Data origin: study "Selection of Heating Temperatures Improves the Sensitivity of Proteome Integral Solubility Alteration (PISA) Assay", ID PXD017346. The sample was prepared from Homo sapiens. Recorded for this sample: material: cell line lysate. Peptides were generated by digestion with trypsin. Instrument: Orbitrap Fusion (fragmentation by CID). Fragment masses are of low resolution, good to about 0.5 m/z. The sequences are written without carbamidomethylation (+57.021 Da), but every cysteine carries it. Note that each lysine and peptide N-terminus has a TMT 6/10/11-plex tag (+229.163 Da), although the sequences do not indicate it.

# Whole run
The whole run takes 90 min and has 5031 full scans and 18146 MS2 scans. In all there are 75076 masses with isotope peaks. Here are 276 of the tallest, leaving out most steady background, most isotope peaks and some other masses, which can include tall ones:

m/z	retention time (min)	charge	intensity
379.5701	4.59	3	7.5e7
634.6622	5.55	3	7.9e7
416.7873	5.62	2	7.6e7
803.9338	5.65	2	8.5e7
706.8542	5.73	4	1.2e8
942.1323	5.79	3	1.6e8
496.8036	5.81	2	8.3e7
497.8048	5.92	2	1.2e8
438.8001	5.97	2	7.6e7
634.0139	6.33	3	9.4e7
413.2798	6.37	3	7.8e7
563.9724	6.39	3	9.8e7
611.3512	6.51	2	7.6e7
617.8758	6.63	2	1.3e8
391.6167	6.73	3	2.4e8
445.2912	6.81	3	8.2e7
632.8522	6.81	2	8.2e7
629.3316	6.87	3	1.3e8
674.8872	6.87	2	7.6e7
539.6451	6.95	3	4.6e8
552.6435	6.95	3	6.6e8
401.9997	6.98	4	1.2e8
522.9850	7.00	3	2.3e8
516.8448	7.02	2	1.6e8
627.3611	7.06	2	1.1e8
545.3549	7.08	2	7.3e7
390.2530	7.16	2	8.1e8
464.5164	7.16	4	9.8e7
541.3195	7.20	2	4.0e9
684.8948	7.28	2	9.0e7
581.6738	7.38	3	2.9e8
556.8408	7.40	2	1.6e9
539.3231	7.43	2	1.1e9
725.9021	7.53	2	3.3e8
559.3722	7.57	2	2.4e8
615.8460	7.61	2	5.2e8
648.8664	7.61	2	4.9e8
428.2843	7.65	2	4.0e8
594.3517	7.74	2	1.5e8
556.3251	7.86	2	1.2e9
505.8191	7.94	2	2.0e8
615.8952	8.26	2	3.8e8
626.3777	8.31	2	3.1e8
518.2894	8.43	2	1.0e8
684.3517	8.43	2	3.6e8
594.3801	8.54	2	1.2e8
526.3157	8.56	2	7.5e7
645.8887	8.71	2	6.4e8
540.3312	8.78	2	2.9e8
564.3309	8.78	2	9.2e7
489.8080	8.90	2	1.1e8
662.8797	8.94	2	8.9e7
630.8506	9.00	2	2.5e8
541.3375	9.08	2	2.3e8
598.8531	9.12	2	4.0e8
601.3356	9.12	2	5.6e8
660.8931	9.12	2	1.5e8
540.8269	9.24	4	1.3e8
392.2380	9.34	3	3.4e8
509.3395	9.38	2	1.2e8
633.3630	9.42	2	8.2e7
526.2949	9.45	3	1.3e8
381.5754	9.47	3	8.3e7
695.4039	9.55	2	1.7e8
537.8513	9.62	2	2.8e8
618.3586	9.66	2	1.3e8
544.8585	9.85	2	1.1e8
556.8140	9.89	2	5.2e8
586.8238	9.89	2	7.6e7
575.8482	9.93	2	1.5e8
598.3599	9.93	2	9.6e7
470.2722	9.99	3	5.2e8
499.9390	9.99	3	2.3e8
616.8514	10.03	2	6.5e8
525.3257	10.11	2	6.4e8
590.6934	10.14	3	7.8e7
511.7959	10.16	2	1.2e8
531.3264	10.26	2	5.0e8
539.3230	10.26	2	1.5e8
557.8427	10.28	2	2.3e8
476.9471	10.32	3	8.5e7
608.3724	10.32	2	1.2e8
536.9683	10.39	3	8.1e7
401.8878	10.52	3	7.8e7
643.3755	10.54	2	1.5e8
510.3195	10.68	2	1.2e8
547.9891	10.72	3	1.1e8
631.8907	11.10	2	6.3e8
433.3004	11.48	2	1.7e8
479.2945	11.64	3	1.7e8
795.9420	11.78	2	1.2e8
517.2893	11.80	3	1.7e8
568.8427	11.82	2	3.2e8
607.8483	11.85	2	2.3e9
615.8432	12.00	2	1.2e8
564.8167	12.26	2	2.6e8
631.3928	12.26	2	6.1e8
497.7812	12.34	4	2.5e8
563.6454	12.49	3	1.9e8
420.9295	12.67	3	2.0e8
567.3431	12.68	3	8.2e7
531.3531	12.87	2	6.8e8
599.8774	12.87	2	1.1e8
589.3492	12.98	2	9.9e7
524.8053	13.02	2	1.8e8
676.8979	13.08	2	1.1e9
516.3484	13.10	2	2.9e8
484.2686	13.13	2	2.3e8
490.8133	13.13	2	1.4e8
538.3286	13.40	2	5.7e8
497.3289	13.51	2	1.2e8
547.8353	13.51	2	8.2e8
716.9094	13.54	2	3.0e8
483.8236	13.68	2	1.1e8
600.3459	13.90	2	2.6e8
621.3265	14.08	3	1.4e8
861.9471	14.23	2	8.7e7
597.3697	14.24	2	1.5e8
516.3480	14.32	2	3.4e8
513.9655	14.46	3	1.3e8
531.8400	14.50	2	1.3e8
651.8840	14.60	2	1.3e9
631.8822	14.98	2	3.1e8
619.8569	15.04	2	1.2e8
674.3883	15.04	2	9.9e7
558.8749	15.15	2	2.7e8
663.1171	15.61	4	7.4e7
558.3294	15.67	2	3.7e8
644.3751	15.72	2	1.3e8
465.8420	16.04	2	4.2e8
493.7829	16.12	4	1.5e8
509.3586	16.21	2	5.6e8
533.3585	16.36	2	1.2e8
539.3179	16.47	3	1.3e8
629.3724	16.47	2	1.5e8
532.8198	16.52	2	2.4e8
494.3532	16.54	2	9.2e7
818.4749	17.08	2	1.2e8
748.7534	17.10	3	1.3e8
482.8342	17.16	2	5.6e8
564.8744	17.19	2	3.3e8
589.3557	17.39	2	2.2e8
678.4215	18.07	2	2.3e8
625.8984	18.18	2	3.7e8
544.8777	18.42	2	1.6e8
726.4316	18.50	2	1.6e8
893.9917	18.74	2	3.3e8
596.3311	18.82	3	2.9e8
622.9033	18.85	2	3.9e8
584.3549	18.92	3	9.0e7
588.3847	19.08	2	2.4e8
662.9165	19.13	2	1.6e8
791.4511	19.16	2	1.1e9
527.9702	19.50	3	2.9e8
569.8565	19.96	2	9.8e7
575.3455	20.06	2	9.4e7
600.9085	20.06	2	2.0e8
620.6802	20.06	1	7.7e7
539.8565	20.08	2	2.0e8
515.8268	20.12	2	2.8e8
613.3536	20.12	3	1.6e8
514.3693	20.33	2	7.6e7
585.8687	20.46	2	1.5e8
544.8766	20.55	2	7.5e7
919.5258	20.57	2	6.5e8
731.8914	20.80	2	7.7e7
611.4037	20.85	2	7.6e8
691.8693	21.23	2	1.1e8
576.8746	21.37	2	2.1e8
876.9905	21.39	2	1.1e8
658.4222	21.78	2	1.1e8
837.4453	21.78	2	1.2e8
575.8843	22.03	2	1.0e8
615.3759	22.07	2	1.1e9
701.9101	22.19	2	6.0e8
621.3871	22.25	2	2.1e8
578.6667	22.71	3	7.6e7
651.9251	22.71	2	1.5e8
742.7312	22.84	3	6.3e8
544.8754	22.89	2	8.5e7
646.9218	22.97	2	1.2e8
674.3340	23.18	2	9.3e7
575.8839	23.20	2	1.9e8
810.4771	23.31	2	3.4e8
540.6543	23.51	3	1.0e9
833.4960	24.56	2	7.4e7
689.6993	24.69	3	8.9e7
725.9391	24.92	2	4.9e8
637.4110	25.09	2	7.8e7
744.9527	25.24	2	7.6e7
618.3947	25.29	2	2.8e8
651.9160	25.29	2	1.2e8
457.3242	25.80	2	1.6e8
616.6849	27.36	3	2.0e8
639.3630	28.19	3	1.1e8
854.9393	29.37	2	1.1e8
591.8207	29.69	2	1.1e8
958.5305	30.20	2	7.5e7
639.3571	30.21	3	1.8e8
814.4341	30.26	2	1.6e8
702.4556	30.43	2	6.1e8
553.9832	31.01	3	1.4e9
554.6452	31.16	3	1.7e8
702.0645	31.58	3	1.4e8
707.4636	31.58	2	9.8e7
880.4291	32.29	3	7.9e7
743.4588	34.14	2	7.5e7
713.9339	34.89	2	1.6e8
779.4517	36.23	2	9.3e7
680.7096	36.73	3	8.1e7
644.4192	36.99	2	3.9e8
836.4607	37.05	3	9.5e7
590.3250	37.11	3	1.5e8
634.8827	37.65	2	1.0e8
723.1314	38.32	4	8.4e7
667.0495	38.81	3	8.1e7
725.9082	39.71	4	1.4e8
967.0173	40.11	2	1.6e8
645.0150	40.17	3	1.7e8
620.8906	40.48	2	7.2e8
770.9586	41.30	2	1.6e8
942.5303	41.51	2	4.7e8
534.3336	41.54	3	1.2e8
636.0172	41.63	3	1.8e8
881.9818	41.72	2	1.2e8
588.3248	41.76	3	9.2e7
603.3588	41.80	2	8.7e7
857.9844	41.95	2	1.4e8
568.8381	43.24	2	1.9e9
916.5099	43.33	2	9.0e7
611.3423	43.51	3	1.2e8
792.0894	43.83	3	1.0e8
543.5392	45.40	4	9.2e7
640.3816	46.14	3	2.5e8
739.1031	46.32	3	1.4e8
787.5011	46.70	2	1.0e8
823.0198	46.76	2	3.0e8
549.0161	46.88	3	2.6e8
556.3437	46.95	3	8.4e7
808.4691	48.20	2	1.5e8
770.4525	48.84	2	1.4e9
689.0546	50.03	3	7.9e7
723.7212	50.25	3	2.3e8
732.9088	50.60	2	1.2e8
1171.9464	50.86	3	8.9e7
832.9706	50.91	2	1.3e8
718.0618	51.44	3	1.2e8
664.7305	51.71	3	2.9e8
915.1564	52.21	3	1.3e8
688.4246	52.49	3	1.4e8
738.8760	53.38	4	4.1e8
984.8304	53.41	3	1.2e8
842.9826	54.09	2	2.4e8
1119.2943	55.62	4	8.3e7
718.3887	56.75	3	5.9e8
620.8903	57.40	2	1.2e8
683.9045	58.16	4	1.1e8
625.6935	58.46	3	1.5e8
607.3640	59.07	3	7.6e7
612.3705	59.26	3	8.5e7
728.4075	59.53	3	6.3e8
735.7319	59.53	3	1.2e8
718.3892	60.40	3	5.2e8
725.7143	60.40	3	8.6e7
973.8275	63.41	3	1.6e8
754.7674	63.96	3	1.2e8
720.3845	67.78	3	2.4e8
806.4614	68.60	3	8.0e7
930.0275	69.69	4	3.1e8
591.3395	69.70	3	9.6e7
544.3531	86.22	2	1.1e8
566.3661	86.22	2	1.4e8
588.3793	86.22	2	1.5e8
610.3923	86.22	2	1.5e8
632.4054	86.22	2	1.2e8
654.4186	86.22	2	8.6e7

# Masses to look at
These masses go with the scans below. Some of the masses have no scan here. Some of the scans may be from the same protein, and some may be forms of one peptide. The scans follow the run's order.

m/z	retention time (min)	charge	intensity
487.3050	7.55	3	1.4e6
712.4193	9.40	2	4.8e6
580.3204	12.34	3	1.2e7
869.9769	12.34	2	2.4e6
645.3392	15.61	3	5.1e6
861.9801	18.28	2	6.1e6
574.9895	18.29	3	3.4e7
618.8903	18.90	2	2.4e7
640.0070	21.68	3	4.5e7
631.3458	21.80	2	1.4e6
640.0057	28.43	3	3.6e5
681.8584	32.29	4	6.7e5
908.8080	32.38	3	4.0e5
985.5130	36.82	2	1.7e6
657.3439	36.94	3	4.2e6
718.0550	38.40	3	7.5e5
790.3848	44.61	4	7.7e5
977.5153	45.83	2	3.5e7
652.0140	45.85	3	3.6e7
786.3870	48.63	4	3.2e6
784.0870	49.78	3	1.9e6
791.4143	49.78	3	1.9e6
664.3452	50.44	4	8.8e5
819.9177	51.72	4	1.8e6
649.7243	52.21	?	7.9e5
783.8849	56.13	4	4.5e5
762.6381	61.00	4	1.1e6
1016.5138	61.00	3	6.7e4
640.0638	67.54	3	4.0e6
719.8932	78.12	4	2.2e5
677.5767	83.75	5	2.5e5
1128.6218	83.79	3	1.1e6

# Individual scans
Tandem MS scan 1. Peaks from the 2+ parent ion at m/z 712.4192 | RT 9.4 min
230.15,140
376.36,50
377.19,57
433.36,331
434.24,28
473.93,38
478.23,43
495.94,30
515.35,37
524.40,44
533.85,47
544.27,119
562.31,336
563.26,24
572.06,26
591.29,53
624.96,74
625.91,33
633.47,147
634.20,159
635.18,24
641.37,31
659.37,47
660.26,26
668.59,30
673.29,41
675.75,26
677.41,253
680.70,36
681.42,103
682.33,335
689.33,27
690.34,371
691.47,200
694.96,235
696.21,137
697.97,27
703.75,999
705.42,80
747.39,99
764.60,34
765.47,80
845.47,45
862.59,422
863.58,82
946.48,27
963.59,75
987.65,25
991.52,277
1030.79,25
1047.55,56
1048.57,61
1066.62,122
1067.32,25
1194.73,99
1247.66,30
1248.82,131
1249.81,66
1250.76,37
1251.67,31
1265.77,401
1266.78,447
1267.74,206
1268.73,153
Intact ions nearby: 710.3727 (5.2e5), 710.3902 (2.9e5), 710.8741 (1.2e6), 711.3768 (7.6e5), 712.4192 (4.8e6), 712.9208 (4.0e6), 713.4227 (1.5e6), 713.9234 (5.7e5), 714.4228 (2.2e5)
Interpretation: FTLRDEGK - high
Protein: Eukaryotic peptide chain release factor GTP-binding subunit ERF3A (GSPT1, P15170) (or a close relative)
Peaks accounted for:
376.36: y1
377.19: b1
433.36: y2
434.24: y2 isotope
473.93: y6^2
478.23: b2
524.40: y7^2
544.27: y3-H2O
562.31: y3
563.26: y3 isotope
591.29: b3
659.37: y4-H2O
677.41: y4
703.75: p-H2O^2
747.39: b4
845.47: b5-NH3
862.59: b5
863.58: b5 isotope
946.48: y6
963.59: a6
991.52: b6
1047.55: y7
1048.57: b7

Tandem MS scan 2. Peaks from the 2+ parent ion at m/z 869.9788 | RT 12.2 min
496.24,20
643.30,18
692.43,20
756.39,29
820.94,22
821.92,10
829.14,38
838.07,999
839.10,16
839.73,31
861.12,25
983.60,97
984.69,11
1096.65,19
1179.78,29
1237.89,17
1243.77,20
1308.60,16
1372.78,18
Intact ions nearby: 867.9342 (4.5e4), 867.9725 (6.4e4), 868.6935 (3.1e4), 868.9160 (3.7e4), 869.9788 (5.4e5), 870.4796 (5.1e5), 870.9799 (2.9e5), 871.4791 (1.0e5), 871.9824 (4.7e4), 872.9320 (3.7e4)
Interpretation: HEM(ox)LPASLIQAQR - fairly high
Protein: 6-phosphogluconate dehydrogenase, decarboxylating (PGD, P52209)
Peaks accounted for:
496.24: b2
643.30: b3
756.39: b4
861.12: p-H2O^2
983.60: y9
984.69: y9 isotope
1243.77: y11
1372.78: y12

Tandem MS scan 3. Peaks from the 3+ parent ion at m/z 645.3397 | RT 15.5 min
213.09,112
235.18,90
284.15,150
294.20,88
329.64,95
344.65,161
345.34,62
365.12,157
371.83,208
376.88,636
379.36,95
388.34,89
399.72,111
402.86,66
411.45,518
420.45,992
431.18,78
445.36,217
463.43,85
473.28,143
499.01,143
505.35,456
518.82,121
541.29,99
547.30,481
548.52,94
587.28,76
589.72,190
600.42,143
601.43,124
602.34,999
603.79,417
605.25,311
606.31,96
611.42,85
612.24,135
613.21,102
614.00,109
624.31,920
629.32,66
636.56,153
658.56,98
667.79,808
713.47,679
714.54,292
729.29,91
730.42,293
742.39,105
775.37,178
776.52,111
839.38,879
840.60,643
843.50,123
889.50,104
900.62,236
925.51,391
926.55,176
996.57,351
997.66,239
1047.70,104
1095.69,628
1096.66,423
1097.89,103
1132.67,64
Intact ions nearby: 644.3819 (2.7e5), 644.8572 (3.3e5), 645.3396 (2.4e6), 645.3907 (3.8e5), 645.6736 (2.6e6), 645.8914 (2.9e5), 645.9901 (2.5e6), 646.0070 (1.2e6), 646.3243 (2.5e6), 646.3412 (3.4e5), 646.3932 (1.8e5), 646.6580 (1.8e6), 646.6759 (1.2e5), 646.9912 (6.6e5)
Interpretation: LQELPDAVPHGEM(ox)PR - high
Protein: DNA replication licensing factor MCM5 (MCM5, P33992)
Peaks accounted for:
371.83: y6^2
420.45: y7^2
499.01: b7^2
505.35: y9^2
587.28: y5-H2O
600.42: b3
605.25: y5
606.31: y5 isotope
611.42: y11^2
667.79: y12^2
713.47: b4
714.54: b4 isotope
742.39: y6
839.38: y7
925.51: b6
926.55: b6 isotope
996.57: b7
997.66: b7 isotope
1095.69: b8
1096.66: b8 isotope

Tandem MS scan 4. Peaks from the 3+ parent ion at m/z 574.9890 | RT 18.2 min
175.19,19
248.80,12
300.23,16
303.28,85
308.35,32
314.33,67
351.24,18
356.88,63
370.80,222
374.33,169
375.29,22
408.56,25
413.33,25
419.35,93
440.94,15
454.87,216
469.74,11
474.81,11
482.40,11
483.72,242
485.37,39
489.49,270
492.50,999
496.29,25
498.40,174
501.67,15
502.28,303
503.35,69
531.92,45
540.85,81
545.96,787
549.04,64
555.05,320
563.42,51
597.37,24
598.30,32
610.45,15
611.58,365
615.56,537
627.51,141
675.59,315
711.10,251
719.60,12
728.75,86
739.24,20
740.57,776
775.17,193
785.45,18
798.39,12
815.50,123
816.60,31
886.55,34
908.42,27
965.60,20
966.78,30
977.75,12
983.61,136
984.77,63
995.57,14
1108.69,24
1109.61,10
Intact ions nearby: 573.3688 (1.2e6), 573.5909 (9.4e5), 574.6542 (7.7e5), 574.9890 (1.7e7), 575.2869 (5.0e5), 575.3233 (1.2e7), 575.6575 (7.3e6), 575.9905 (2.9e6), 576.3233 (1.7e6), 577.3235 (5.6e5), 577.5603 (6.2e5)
Relative to scan 2, this peptide measures about 16.00 Da lighter. Shared peaks include scan 2's b2 and y9. Moved by the same mass: scan 2's b3 to 627.51, b4 to 740.57.
Interpretation: HEMLPASLIQAQR - high
Protein: 6-phosphogluconate dehydrogenase, decarboxylating (PGD, P52209)
Peaks accounted for:
303.28: y2
308.35: y5^2
314.33: b3^2
370.80: b4^2
374.33: y3
375.29: y3 isotope
408.56: y7^2
419.35: b5^2
454.87: b6^2
483.72: y9-H2O^2 or y9-NH3^2
485.37: y4-NH3
489.49: b7-H2O^2
492.50: y9^2
496.29: b2
498.40: b7^2
502.28: y4
503.35: y4 isotope
545.96: b8-H2O^2
549.04: y10^2
555.05: b8^2
597.37: y5-H2O
611.58: b9^2
615.56: y5
627.51: b3
675.59: b10^2
711.10: b11^2
728.75: y6
740.57: b4
775.17: b12^2
815.50: y7
816.60: y7 isotope
886.55: y8
908.42: b6
983.61: y9
984.77: y9 isotope
1108.69: b8
1109.61: b8 isotope

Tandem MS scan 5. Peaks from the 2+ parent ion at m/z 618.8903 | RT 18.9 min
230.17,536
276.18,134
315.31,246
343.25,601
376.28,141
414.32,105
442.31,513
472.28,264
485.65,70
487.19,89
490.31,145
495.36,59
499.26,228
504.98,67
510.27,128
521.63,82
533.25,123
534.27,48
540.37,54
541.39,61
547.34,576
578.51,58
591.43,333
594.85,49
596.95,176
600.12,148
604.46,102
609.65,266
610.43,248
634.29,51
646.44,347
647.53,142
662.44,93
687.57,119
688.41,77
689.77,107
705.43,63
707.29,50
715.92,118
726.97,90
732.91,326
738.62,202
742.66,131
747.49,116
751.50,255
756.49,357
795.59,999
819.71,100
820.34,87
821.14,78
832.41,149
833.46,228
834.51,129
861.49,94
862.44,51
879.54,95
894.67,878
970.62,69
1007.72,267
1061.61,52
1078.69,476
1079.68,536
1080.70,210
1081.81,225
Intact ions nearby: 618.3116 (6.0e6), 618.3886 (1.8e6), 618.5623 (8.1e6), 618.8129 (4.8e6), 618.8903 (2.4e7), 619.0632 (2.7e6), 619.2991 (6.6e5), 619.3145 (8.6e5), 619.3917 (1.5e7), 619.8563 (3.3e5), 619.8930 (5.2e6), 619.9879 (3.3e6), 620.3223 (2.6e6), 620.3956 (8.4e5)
Interpretation: IVGTFNK - high
Protein: A disintegrin and metalloproteinase with thrombospondin motifs 5 (ADAMTS5, Q9UNA0)
Peaks accounted for:
315.31: a1
343.25: b1
376.28: y1
414.32: a2
442.31: b2
472.28: y2-H2O
490.31: y2
499.26: b3
738.62: y4
747.49: b5
795.59: y5
861.49: b6
862.44: b6 isotope
894.67: y6

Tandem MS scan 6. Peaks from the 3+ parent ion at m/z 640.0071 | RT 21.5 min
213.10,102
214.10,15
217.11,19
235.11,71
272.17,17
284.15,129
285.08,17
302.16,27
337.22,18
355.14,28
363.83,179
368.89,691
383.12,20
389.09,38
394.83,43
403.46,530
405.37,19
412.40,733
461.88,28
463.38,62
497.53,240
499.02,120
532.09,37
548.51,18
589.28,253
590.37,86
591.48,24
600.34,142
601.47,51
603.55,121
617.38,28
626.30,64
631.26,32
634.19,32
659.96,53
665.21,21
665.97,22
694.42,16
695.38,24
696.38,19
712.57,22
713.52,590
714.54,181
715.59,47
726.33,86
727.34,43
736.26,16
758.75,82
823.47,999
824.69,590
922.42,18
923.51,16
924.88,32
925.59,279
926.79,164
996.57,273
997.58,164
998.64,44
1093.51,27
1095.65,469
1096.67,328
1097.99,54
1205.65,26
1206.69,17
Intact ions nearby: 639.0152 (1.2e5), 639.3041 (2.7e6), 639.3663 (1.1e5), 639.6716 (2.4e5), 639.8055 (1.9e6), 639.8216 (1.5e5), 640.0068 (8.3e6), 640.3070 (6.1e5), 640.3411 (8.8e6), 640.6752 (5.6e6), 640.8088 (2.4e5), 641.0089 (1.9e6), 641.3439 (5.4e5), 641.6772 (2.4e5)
Relative to scan 3, this peptide measures about 16.00 Da lighter. Shared peaks include that scan's b3, b4, b6, b7, b7^2 and b8. Shifted by that mass, divided by the ion's charge: that scan's y5 to 589.28, y6 to 726.33, y6^2 to 363.83, y7 to 823.47, y7^2 to 412.40.
Interpretation: LQELPDAVPHGEMPR - high
Protein: DNA replication licensing factor MCM5 (MCM5, P33992)
Peaks accounted for:
272.17: y2
363.83: y6^2
403.46: y7-H2O^2 or y3
412.40: y7^2
461.88: y8^2
497.53: y9^2
499.02: b7^2
589.28: y5
590.37: y5 isotope
600.34: b3
601.47: b3 isotope
603.55: y11^2
634.19: p-H2O^3
659.96: y12^2
695.38: b4-H2O
713.52: b4
714.54: b4 isotope
726.33: y6
727.34: y6 isotope
758.75: b12^2
823.47: y7
922.42: y8
925.59: b6
996.57: b7
997.58: b7 isotope
1095.65: b8
1096.67: b8 isotope
1205.65: y11
1206.69: y11 isotope

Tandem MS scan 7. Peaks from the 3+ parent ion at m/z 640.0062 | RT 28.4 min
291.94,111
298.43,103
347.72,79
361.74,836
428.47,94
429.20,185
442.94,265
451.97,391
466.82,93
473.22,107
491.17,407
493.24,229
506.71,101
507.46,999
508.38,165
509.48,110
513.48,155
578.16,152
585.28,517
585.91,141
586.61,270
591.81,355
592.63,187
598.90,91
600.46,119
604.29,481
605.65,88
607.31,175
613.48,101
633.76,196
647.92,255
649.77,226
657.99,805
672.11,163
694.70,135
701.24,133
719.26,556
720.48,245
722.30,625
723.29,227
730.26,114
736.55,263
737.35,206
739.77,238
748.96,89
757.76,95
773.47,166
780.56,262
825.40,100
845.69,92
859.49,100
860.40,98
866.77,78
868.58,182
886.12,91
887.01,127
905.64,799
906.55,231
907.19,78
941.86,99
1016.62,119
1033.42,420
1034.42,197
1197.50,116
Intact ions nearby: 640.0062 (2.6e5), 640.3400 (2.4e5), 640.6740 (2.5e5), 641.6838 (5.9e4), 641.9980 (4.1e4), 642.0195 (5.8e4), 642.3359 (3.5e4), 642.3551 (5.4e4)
Interpretation: ILEHYQWDLSAASR - high
Protein: Non-receptor tyrosine-protein kinase TNK1 (TNK1, Q13470)
Peaks accounted for:
361.74: b4^2
491.17: y5
507.46: b6^2
585.28: b3
598.90: y10^2
600.46: b7^2
604.29: y6
657.99: b8^2
719.26: y7
722.30: b4
723.29: b4 isotope
748.96: b10-H2O^2
757.76: b10^2
1033.42: y9
1034.42: y9 isotope

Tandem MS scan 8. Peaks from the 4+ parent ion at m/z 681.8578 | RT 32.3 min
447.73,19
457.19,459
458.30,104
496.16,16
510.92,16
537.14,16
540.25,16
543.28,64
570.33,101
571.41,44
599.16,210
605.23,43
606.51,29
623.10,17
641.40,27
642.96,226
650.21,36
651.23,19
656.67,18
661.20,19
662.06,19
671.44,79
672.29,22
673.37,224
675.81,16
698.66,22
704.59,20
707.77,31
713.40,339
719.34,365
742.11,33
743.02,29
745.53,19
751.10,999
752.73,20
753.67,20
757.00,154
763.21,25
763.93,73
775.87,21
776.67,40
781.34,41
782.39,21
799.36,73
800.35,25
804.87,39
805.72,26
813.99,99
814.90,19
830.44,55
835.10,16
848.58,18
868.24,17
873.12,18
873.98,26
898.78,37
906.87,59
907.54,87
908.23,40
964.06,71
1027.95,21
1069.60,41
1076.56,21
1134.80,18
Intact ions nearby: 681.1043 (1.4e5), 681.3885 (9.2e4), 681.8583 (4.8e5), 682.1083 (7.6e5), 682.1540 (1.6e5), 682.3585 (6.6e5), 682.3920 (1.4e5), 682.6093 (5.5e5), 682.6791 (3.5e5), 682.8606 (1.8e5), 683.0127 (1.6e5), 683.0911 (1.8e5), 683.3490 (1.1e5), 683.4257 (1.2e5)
Interpretation: AVTTLDGHGGQCVTWLQTLPQGR - high
Protein: Guanine nucleotide-binding protein subunit beta-like protein 1 (GNB1L, Q9BYB4)
Peaks accounted for:
457.19: y4
458.30: y4 isotope
570.33: y5
571.41: y5 isotope
671.44: y6
672.29: y6 isotope
799.36: y7
800.35: y7 isotope
813.99: b14^2
830.44: b6
906.87: b15^2

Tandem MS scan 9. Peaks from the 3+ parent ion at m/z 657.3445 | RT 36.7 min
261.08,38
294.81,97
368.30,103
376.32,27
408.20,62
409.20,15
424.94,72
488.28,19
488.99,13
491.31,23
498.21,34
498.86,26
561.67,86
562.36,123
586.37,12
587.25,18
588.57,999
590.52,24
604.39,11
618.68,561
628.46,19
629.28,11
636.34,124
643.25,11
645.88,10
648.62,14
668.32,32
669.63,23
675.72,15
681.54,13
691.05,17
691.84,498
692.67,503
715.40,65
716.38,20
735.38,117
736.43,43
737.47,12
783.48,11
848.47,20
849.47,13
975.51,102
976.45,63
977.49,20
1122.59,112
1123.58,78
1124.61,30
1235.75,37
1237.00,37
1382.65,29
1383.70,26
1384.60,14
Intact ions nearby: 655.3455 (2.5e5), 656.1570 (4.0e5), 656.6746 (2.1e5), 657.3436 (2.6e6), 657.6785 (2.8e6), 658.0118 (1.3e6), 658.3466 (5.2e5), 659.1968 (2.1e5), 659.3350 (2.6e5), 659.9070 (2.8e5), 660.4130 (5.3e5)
Interpretation: CPLDPYFIM(ox)PDK - high
Protein: DNA replication licensing factor MCM5 (MCM5, P33992)
Peaks accounted for:
294.81: y3^2
368.30: y4^2
376.32: y1
424.94: y5^2
491.31: y2
498.21: y6^2
561.67: b7^2
588.57: y3
618.68: b8^2
691.84: b9^2
715.40: b4
716.38: b4 isotope
735.38: y4
736.43: y4 isotope
848.47: y5
849.47: y5 isotope
975.51: b6
976.45: b6 isotope
1122.59: b7
1123.58: b7 isotope
1235.75: b8
1382.65: b9
1383.70: b9 isotope

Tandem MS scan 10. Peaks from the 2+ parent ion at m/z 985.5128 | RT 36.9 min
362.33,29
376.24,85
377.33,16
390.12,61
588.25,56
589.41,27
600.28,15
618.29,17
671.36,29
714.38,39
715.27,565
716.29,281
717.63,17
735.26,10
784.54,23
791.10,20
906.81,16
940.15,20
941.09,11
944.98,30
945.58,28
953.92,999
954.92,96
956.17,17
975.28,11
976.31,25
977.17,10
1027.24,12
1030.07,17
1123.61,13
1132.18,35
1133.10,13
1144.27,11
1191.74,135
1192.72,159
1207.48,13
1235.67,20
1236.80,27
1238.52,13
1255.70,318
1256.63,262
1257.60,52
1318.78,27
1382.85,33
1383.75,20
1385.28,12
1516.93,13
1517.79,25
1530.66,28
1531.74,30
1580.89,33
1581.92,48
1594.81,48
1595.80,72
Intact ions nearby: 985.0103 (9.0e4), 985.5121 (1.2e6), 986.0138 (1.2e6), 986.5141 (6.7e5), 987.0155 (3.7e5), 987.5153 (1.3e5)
The same neutral mass as scan 9, in a different charge state and at about the same time. Recurring here: that scan's b4, b8, b9, y1 and y3.
Interpretation: CPLDPYFIM(ox)PDK - high
Protein: DNA replication licensing factor MCM5 (MCM5, P33992)
Peaks accounted for:
362.33: a1
376.24: y1
377.33: y1 isotope
390.12: b1
588.25: y3
589.41: y3 isotope
715.27: b4
716.29: b4 isotope
784.54: a5
1235.67: b8
1255.70: y8
1256.63: y8 isotope
1382.85: b9
1383.75: b9 isotope
1580.89: y11
1594.81: b11

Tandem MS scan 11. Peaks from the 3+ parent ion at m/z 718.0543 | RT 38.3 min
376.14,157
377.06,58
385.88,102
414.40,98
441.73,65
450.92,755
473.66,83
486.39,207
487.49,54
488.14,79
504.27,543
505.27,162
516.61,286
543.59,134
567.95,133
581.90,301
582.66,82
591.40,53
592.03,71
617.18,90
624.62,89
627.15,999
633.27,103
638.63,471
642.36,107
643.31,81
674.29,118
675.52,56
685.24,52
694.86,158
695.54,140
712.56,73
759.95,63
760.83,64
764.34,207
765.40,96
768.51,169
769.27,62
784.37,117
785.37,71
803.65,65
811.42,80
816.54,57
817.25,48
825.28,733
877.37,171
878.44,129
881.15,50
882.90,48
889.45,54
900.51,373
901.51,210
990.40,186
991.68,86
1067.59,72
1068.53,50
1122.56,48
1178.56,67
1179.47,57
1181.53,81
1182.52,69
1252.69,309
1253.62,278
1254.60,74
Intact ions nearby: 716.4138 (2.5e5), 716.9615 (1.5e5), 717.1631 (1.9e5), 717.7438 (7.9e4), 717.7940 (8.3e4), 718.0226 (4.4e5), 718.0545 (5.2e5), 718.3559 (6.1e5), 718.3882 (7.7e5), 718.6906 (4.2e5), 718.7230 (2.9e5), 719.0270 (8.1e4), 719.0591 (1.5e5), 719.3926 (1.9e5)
Interpretation: YIYDPWNAPEGIQK - high
Protein: Cryptochrome-1 (CRY1, Q16526)
Peaks accounted for:
376.14: y1
450.92: y6^2
486.39: y7^2
504.27: y2
505.27: y2 isotope
543.59: y8^2
591.40: b7^2
617.18: y3
627.15: b8^2
674.29: y4
768.51: b11^2
784.37: b4
825.28: b12^2
900.51: y6
901.51: y6 isotope
1181.53: b7
1182.52: b7 isotope
1252.69: b8
1253.62: b8 isotope

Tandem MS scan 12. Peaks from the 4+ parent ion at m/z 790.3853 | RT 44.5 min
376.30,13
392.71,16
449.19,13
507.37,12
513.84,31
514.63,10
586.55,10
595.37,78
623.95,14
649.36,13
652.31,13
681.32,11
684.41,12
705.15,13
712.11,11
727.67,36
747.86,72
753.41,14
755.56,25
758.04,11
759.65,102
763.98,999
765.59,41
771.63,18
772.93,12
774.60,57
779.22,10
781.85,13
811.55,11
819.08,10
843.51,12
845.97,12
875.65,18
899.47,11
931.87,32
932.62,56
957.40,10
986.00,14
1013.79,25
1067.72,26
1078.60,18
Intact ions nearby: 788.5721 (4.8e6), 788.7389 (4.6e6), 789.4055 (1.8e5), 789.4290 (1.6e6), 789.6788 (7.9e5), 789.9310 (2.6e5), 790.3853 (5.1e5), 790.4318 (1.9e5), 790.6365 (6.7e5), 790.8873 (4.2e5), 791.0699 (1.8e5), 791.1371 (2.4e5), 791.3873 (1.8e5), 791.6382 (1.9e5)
Interpretation: M(ox)VHNGIEYGDMQLICEAYHLM(diox)K - very low; else M(ox)VHNGIEYGDM(diox)QLICEAYHLMK - very low
Too few site-determining ions to place the modification firmly.
Protein: 6-phosphogluconate dehydrogenase, decarboxylating (PGD, P52209), if the peptide is right
Fragments explained for the leading candidate:
513.84: b7^2

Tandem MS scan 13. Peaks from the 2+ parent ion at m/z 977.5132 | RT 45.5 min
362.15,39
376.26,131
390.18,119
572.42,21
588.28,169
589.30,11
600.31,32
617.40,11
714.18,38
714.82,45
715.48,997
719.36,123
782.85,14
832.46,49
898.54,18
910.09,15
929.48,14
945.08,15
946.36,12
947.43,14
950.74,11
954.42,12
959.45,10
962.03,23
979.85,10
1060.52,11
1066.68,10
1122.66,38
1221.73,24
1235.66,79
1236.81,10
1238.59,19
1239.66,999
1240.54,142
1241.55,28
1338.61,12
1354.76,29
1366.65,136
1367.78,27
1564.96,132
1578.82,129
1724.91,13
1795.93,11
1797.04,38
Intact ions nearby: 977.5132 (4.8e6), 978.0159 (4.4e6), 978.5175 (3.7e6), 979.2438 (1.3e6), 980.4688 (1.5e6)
Relative to scan 10, the neutral mass is about 16.00 Da lighter. Recurring here: scan 10's b1, b4, b8, y1 and y3. Shifted by that mass: that scan's b9 to 1366.65, b11 to 1578.82, y8 to 1239.66, y11 to 1564.96.
Interpretation: CPLDPYFIMPDK - high
Protein: DNA replication licensing factor MCM5 (MCM5, P33992)
Peaks accounted for:
362.15: a1
376.26: y1
390.18: b1
572.42: a3
588.28: y3
589.30: y3 isotope
600.31: b3
715.48: b4
719.36: y4
832.46: y5
1122.66: b7
1221.73: y8-H2O
1235.66: b8
1236.81: b8 isotope
1239.66: y8
1240.54: y8 isotope
1354.76: y9
1366.65: b9
1367.78: b9 isotope
1564.96: y11
1578.82: b11

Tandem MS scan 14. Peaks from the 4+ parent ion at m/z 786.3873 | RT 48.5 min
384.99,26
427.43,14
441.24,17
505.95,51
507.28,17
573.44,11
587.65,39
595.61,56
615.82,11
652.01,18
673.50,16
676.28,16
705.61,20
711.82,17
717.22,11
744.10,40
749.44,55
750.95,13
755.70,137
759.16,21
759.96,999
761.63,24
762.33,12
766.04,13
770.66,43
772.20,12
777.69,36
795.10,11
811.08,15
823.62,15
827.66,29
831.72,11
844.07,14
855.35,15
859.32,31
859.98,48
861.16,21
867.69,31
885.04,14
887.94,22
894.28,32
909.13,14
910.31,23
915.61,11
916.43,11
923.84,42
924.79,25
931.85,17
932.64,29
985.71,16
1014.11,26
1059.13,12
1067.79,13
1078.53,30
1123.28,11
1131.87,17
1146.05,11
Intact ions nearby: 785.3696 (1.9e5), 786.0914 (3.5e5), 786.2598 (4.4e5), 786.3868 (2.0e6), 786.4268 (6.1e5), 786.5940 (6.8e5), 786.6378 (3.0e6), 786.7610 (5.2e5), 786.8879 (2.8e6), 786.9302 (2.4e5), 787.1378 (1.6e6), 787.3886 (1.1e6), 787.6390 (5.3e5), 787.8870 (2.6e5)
Interpretation: MVHNGIEYGDM(ox)QLICEAYHLM(ox)K - fairly high
Protein: 6-phosphogluconate dehydrogenase, decarboxylating (PGD, P52209)
Peaks accounted for:
384.99: b5^2
505.95: b7^2
755.70: y4-H2O
867.69: b13^2

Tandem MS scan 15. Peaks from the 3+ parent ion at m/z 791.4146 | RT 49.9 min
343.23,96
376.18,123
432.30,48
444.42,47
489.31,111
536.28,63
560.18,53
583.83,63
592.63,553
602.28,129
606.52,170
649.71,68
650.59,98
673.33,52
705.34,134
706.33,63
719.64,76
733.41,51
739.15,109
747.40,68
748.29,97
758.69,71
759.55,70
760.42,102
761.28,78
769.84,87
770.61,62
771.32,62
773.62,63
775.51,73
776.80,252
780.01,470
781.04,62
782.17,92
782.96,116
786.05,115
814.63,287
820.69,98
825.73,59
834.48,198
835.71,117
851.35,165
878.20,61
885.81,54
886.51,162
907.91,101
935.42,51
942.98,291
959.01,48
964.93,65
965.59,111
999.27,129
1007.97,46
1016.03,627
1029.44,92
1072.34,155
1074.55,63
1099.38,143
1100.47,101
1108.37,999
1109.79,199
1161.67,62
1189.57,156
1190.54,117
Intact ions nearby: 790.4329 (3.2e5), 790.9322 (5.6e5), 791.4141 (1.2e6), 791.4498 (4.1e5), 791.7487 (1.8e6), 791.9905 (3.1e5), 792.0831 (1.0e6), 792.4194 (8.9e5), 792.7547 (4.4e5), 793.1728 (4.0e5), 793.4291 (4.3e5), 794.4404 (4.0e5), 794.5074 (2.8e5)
Interpretation: unidentified

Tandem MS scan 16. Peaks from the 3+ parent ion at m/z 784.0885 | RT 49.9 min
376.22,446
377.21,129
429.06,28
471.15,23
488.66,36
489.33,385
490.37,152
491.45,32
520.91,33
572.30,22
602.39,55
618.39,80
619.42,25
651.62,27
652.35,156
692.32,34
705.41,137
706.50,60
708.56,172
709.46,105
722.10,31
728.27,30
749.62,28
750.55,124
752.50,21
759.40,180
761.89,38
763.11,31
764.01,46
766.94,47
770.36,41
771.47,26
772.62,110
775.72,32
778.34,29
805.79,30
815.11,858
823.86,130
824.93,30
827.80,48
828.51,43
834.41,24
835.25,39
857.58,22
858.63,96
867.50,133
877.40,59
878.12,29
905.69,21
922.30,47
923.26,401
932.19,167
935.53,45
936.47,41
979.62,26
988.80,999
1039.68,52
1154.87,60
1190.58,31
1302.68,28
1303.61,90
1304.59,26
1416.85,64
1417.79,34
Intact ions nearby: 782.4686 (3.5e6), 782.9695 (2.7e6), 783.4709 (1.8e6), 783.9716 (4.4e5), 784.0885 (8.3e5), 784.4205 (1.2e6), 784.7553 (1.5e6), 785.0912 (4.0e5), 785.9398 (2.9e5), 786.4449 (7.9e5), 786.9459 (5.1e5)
Interpretation: ITSAPDMEDILTESEIK - high
Protein: Translin-associated protein X (TSNAX, Q99598)
Peaks accounted for:
376.22: y1
377.21: y1 isotope
489.33: y2
490.37: y2 isotope
602.39: b4
618.39: y3
619.42: y3 isotope
705.41: y4
706.50: y4 isotope
708.56: b11^2
823.86: b13^2
834.41: y5
935.53: y6
1302.68: b10

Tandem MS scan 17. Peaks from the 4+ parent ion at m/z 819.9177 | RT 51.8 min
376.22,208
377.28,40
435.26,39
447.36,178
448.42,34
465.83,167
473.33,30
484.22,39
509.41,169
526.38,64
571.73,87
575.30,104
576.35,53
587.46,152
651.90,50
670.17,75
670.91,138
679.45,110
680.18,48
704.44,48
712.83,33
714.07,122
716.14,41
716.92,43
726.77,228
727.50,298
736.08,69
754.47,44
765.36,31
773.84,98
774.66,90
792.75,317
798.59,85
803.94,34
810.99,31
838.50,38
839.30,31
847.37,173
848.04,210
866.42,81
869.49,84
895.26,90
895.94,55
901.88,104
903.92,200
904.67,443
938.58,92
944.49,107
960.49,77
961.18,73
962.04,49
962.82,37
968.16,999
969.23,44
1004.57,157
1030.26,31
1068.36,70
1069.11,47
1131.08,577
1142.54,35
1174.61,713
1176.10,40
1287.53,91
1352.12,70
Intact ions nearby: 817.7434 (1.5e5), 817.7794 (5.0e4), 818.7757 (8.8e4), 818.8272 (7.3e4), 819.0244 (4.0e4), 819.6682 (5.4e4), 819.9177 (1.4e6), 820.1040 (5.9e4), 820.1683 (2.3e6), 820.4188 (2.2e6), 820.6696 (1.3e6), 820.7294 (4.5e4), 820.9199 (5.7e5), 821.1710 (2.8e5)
Interpretation: ENPDLACLQSIIFDEERSPEEQAK - high
Protein: Tetratricopeptide repeat protein 4 (TTC4, O95801)
Peaks accounted for:
376.22: y1
377.28: y1 isotope
447.36: y2
448.42: y2 isotope
465.83: y6^2
473.33: b2
509.41: y7^2
575.30: y3
576.35: y3 isotope
587.46: y8^2
651.90: y9^2
679.45: b10^2
704.44: y4
773.84: y11^2
792.75: b12^2
798.59: b5
847.37: y12^2
866.42: b13^2
869.49: b6
903.92: y13^2
960.49: y14^2
1142.54: b8
1287.53: b20^2 or y20-H2O^2

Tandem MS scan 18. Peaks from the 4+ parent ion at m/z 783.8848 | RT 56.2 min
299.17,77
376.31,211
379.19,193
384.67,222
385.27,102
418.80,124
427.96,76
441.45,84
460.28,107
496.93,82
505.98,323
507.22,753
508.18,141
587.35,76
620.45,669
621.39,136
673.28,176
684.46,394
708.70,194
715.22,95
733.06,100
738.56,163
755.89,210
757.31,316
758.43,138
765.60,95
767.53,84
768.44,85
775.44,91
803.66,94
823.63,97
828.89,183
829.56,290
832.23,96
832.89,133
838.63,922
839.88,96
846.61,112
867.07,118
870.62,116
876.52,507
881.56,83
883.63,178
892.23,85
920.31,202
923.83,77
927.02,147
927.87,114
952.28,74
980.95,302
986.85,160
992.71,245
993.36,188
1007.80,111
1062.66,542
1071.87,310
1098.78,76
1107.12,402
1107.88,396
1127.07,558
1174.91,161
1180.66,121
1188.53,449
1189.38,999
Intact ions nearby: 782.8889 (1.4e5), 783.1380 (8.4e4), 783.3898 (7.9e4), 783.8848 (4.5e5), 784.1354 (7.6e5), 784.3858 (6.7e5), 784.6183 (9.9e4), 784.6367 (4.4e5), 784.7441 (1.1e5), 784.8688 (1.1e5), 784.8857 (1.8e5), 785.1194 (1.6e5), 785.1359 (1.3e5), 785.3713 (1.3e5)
Interpretation: not identified

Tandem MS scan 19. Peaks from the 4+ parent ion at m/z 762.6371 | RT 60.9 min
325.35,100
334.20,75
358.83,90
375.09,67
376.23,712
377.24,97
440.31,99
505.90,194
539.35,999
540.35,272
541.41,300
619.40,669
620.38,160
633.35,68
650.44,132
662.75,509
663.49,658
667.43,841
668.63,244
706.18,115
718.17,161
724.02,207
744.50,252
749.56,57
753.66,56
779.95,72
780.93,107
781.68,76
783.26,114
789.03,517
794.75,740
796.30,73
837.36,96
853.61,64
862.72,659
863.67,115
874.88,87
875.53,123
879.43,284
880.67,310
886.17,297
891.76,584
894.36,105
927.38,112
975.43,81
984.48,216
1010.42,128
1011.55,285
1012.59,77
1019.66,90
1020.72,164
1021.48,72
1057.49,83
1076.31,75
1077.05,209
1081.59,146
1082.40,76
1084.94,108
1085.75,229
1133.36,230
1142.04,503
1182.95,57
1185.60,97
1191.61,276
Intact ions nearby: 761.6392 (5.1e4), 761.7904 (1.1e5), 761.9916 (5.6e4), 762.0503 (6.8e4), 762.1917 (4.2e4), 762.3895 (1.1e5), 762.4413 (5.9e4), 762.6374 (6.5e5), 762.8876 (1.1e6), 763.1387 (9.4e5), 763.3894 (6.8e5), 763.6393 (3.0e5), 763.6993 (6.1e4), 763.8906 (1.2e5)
Interpretation: EFIPYMANEYNFQYELVQYK - high
Protein: UDP-glucose:glycoprotein glucosyltransferase 1 (UGGT1, Q9NYU2)
Peaks accounted for:
334.20: y3^2
376.23: y1
377.24: y1 isotope
440.31: y5^2 or b5^2
505.90: b6^2
539.35: y2
540.35: y2 isotope
541.41: b7^2
619.40: b3
620.38: b3 isotope
650.44: y8^2 or y3-NH3
667.43: y3
668.63: y3 isotope
724.02: y9^2
744.50: b10^2
749.56: y4-NH3
780.93: y10^2
853.61: y11-H2O^2
862.72: y11^2
874.88: b12^2
879.43: b5
927.38: y12^2
984.48: y13^2
1010.42: b6
1011.55: b14-H2O^2
1019.66: y14^2
1020.72: b14^2
1081.59: b7
1082.40: b7 isotope
1084.94: b15^2 or y15^2

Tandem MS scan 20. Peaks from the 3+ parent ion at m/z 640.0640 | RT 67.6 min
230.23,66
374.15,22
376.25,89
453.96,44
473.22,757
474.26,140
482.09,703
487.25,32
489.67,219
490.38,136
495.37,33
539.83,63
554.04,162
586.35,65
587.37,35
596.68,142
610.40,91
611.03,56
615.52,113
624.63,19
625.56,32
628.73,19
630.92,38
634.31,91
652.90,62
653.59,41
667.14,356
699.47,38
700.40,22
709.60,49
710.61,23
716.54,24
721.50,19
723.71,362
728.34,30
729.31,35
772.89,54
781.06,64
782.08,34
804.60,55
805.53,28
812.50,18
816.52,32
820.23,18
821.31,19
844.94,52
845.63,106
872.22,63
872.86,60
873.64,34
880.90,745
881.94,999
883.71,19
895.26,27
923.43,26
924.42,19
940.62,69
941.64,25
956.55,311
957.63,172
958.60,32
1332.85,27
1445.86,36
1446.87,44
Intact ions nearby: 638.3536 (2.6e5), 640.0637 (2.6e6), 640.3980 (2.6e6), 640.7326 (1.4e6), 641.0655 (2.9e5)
Interpretation: GSLQILDQLLLPK and a sodium ion in place of a proton (+21.982 Da), position not fixed by the fragments - fairly high
Protein: Methylthioribose-1-phosphate isomerase (MRI1, Q9BV20)
Peaks accounted for:
374.15: b2
376.25: y1
473.22: y2
474.26: y2 isotope
487.25: b3
489.67: b7^2
554.04: b8^2
586.35: y3
610.40: b9^2
615.52: b4
634.31: p-H2O^3
652.90: y9^2
667.14: b10^2
699.47: y4
716.54: y10^2
723.71: b11^2
728.34: b5
772.89: y11^2
812.50: y5
816.52: y12^2
940.62: y6
941.64: y6 isotope
1332.85: b10
1445.86: b11

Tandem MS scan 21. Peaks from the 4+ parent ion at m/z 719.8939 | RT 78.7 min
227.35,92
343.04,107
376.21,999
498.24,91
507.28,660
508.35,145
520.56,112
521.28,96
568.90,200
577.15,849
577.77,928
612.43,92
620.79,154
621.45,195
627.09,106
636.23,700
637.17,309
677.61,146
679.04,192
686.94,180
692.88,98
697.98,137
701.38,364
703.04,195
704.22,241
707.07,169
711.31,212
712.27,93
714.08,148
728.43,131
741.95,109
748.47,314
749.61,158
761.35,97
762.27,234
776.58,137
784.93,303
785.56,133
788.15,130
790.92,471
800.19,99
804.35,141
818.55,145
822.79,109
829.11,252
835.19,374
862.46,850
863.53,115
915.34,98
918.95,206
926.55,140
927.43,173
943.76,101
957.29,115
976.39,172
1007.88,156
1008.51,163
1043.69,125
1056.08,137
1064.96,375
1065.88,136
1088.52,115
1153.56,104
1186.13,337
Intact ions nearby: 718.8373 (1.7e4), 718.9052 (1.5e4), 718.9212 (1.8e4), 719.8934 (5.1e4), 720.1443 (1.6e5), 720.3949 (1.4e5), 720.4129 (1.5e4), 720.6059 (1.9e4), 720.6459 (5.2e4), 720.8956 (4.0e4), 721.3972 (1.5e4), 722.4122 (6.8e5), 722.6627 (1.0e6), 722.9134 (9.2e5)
Interpretation: VLSGDPQNLSDVDAFNLLLEMK - high
Protein: TraB domain-containing protein (TRABD, Q9H4I3)
Peaks accounted for:
376.21: y1
507.28: y2
508.35: y2 isotope
636.23: y3
637.17: y3 isotope
701.38: b5
761.35: y11^2
776.58: b13-H2O^2
785.56: b13^2
862.46: y5
863.53: y5 isotope
918.95: y14^2
926.55: b7
1008.51: b17^2
1064.96: b18^2
1088.52: y17^2
1153.56: b9

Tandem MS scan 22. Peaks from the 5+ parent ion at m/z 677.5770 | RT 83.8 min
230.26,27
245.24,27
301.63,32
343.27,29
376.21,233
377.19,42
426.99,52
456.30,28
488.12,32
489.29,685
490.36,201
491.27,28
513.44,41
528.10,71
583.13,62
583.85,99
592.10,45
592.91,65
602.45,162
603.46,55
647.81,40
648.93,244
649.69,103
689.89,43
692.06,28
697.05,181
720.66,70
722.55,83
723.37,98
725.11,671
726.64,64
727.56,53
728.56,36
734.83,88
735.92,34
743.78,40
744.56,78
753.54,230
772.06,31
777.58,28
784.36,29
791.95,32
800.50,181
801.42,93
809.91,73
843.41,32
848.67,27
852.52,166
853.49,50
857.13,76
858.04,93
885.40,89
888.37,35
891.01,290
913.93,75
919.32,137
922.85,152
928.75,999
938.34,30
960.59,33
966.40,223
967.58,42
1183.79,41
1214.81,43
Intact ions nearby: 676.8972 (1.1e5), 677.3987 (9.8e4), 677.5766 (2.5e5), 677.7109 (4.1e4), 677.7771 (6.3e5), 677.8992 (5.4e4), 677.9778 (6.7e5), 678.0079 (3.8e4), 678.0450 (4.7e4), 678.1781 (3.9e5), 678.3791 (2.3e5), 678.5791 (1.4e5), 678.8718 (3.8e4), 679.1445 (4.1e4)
Interpretation: IIGPLEDSELFNQDDFHLLENIILK - high
Protein: UDP-glucose:glycoprotein glucosyltransferase 1 (UGGT1, Q9NYU2)
Peaks accounted for:
245.24: y2^2
301.63: y3^2
343.27: b1
376.21: y1
377.19: y1 isotope
456.30: b2
489.29: y2
490.36: y2 isotope
513.44: b3
602.45: y3
603.46: y3 isotope
648.93: b10^2
697.05: y15^3
722.55: b11^2
723.37: b5
734.83: y10^2 or y16^3
843.41: b13^2
852.52: b6
853.49: b6 isotope
913.93: y13^2

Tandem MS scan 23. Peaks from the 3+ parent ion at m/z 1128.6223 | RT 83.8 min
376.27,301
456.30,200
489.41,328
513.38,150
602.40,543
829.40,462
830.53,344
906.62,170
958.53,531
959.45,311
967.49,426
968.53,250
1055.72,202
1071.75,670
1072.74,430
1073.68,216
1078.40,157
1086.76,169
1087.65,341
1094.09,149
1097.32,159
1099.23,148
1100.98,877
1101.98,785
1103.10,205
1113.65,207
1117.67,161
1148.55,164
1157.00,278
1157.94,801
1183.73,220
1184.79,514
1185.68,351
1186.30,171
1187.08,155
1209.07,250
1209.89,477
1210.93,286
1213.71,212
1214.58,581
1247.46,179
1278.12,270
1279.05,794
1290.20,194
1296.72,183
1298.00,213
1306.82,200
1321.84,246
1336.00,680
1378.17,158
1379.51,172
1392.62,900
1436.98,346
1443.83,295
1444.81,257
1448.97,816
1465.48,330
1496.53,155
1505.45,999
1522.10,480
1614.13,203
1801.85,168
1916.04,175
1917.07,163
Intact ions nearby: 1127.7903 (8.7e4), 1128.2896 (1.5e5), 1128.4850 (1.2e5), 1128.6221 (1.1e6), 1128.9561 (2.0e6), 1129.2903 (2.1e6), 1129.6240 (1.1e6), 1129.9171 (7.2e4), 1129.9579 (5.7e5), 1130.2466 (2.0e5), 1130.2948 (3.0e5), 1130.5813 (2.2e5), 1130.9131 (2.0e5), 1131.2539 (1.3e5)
The same neutral mass as scan 22, at another charge and at about the same time. Recurring here: scan 22's b2, b3, y1, y2 and y3.
Interpretation: IIGPLEDSELFNQDDFHLLENIILK - high
Protein: UDP-glucose:glycoprotein glucosyltransferase 1 (UGGT1, Q9NYU2)
Peaks accounted for:
376.27: y1
456.30: b2
489.41: y2
513.38: b3
602.40: y3
829.40: y5
958.53: y6
959.45: y6 isotope
967.49: b7
968.53: b7 isotope
1071.75: y7
1072.74: y7 isotope
1100.98: y16^2 or b17^2
1148.55: b18-NH3^2 or b18-H2O^2
1157.00: b18^2
1183.73: b9
1184.79: y8
1185.68: y8 isotope
1209.07: y18^2
1213.71: b19^2
1278.12: b20^2
1296.72: b10
1321.84: y9
1443.83: b11
1444.81: b11 isotope
1916.04: b15
1917.07: b15 isotope

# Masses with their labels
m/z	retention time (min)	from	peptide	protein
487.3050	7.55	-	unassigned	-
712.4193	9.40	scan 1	FTLRDEGK	GSPT1 (or a close relative)
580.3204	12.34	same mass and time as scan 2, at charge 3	HEM(ox)LPASLIQAQR	PGD
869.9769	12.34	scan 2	HEM(ox)LPASLIQAQR	PGD
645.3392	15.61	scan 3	LQELPDAVPHGEM(ox)PR	MCM5
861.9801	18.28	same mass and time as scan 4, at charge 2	HEMLPASLIQAQR	PGD
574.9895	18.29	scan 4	HEMLPASLIQAQR	PGD
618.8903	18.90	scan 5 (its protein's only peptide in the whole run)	IVGTFNK	ADAMTS5 (rests on one peptide)
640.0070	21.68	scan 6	LQELPDAVPHGEMPR	MCM5
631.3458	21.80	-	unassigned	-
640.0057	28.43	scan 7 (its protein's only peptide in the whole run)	ILEHYQWDLSAASR	TNK1 (rests on one peptide)
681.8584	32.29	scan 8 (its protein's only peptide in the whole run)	AVTTLDGHGGQCVTWLQTLPQGR	GNB1L (rests on one peptide)
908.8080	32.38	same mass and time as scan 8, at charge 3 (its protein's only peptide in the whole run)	AVTTLDGHGGQCVTWLQTLPQGR	GNB1L (rests on one peptide)
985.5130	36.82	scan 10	CPLDPYFIM(ox)PDK	MCM5
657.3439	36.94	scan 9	CPLDPYFIM(ox)PDK	MCM5
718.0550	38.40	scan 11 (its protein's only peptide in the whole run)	YIYDPWNAPEGIQK	CRY1 (rests on one peptide)
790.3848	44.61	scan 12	M(ox)VHNGIEYGDMQLICEAYHLM(diox)K (only a guess)	PGD, if the peptide is right
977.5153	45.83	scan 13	CPLDPYFIMPDK	MCM5
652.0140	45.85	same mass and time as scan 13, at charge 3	CPLDPYFIMPDK	MCM5
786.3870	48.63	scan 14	MVHNGIEYGDM(ox)QLICEAYHLM(ox)K	PGD
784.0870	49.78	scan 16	ITSAPDMEDILTESEIK	TSNAX
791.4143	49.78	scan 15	unassigned	-
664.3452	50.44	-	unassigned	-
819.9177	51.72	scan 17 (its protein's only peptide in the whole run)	ENPDLACLQSIIFDEERSPEEQAK	TTC4 (rests on one peptide)
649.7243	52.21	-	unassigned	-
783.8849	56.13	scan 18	unassigned	-
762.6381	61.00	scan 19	EFIPYMANEYNFQYELVQYK	UGGT1
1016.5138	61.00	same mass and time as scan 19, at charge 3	EFIPYMANEYNFQYELVQYK	UGGT1
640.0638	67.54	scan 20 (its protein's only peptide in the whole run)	GSLQILDQLLLPK plus a sodium ion in place of a proton (+21.982 Da), site not determined	MRI1 (rests on one peptide)
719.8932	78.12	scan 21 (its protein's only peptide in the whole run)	VLSGDPQNLSDVDAFNLLLEMK	TRABD (rests on one peptide)
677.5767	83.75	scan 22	IIGPLEDSELFNQDDFHLLENIILK	UGGT1
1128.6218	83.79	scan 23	IIGPLEDSELFNQDDFHLLENIILK	UGGT1

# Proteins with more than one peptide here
- Scans 2, 4 and 14: 2 peptides of 6-phosphogluconate dehydrogenase, decarboxylating (PGD, P52209). These scans cover residues 185-206 and 435-447 of its 483 residues. Scan 12 may belong here too.
- Scans 3, 6, 9, 10 and 13: 2 peptides of DNA replication licensing factor MCM5 (MCM5, P33992). These scans cover residues 207-218 and 229-243 of its 734 residues.
- Scans 19, 22 and 23: 2 peptides of UDP-glucose:glycoprotein glucosyltransferase 1 (UGGT1, Q9NYU2). These scans cover residues 899-923 and 1301-1320 of its 1555 residues.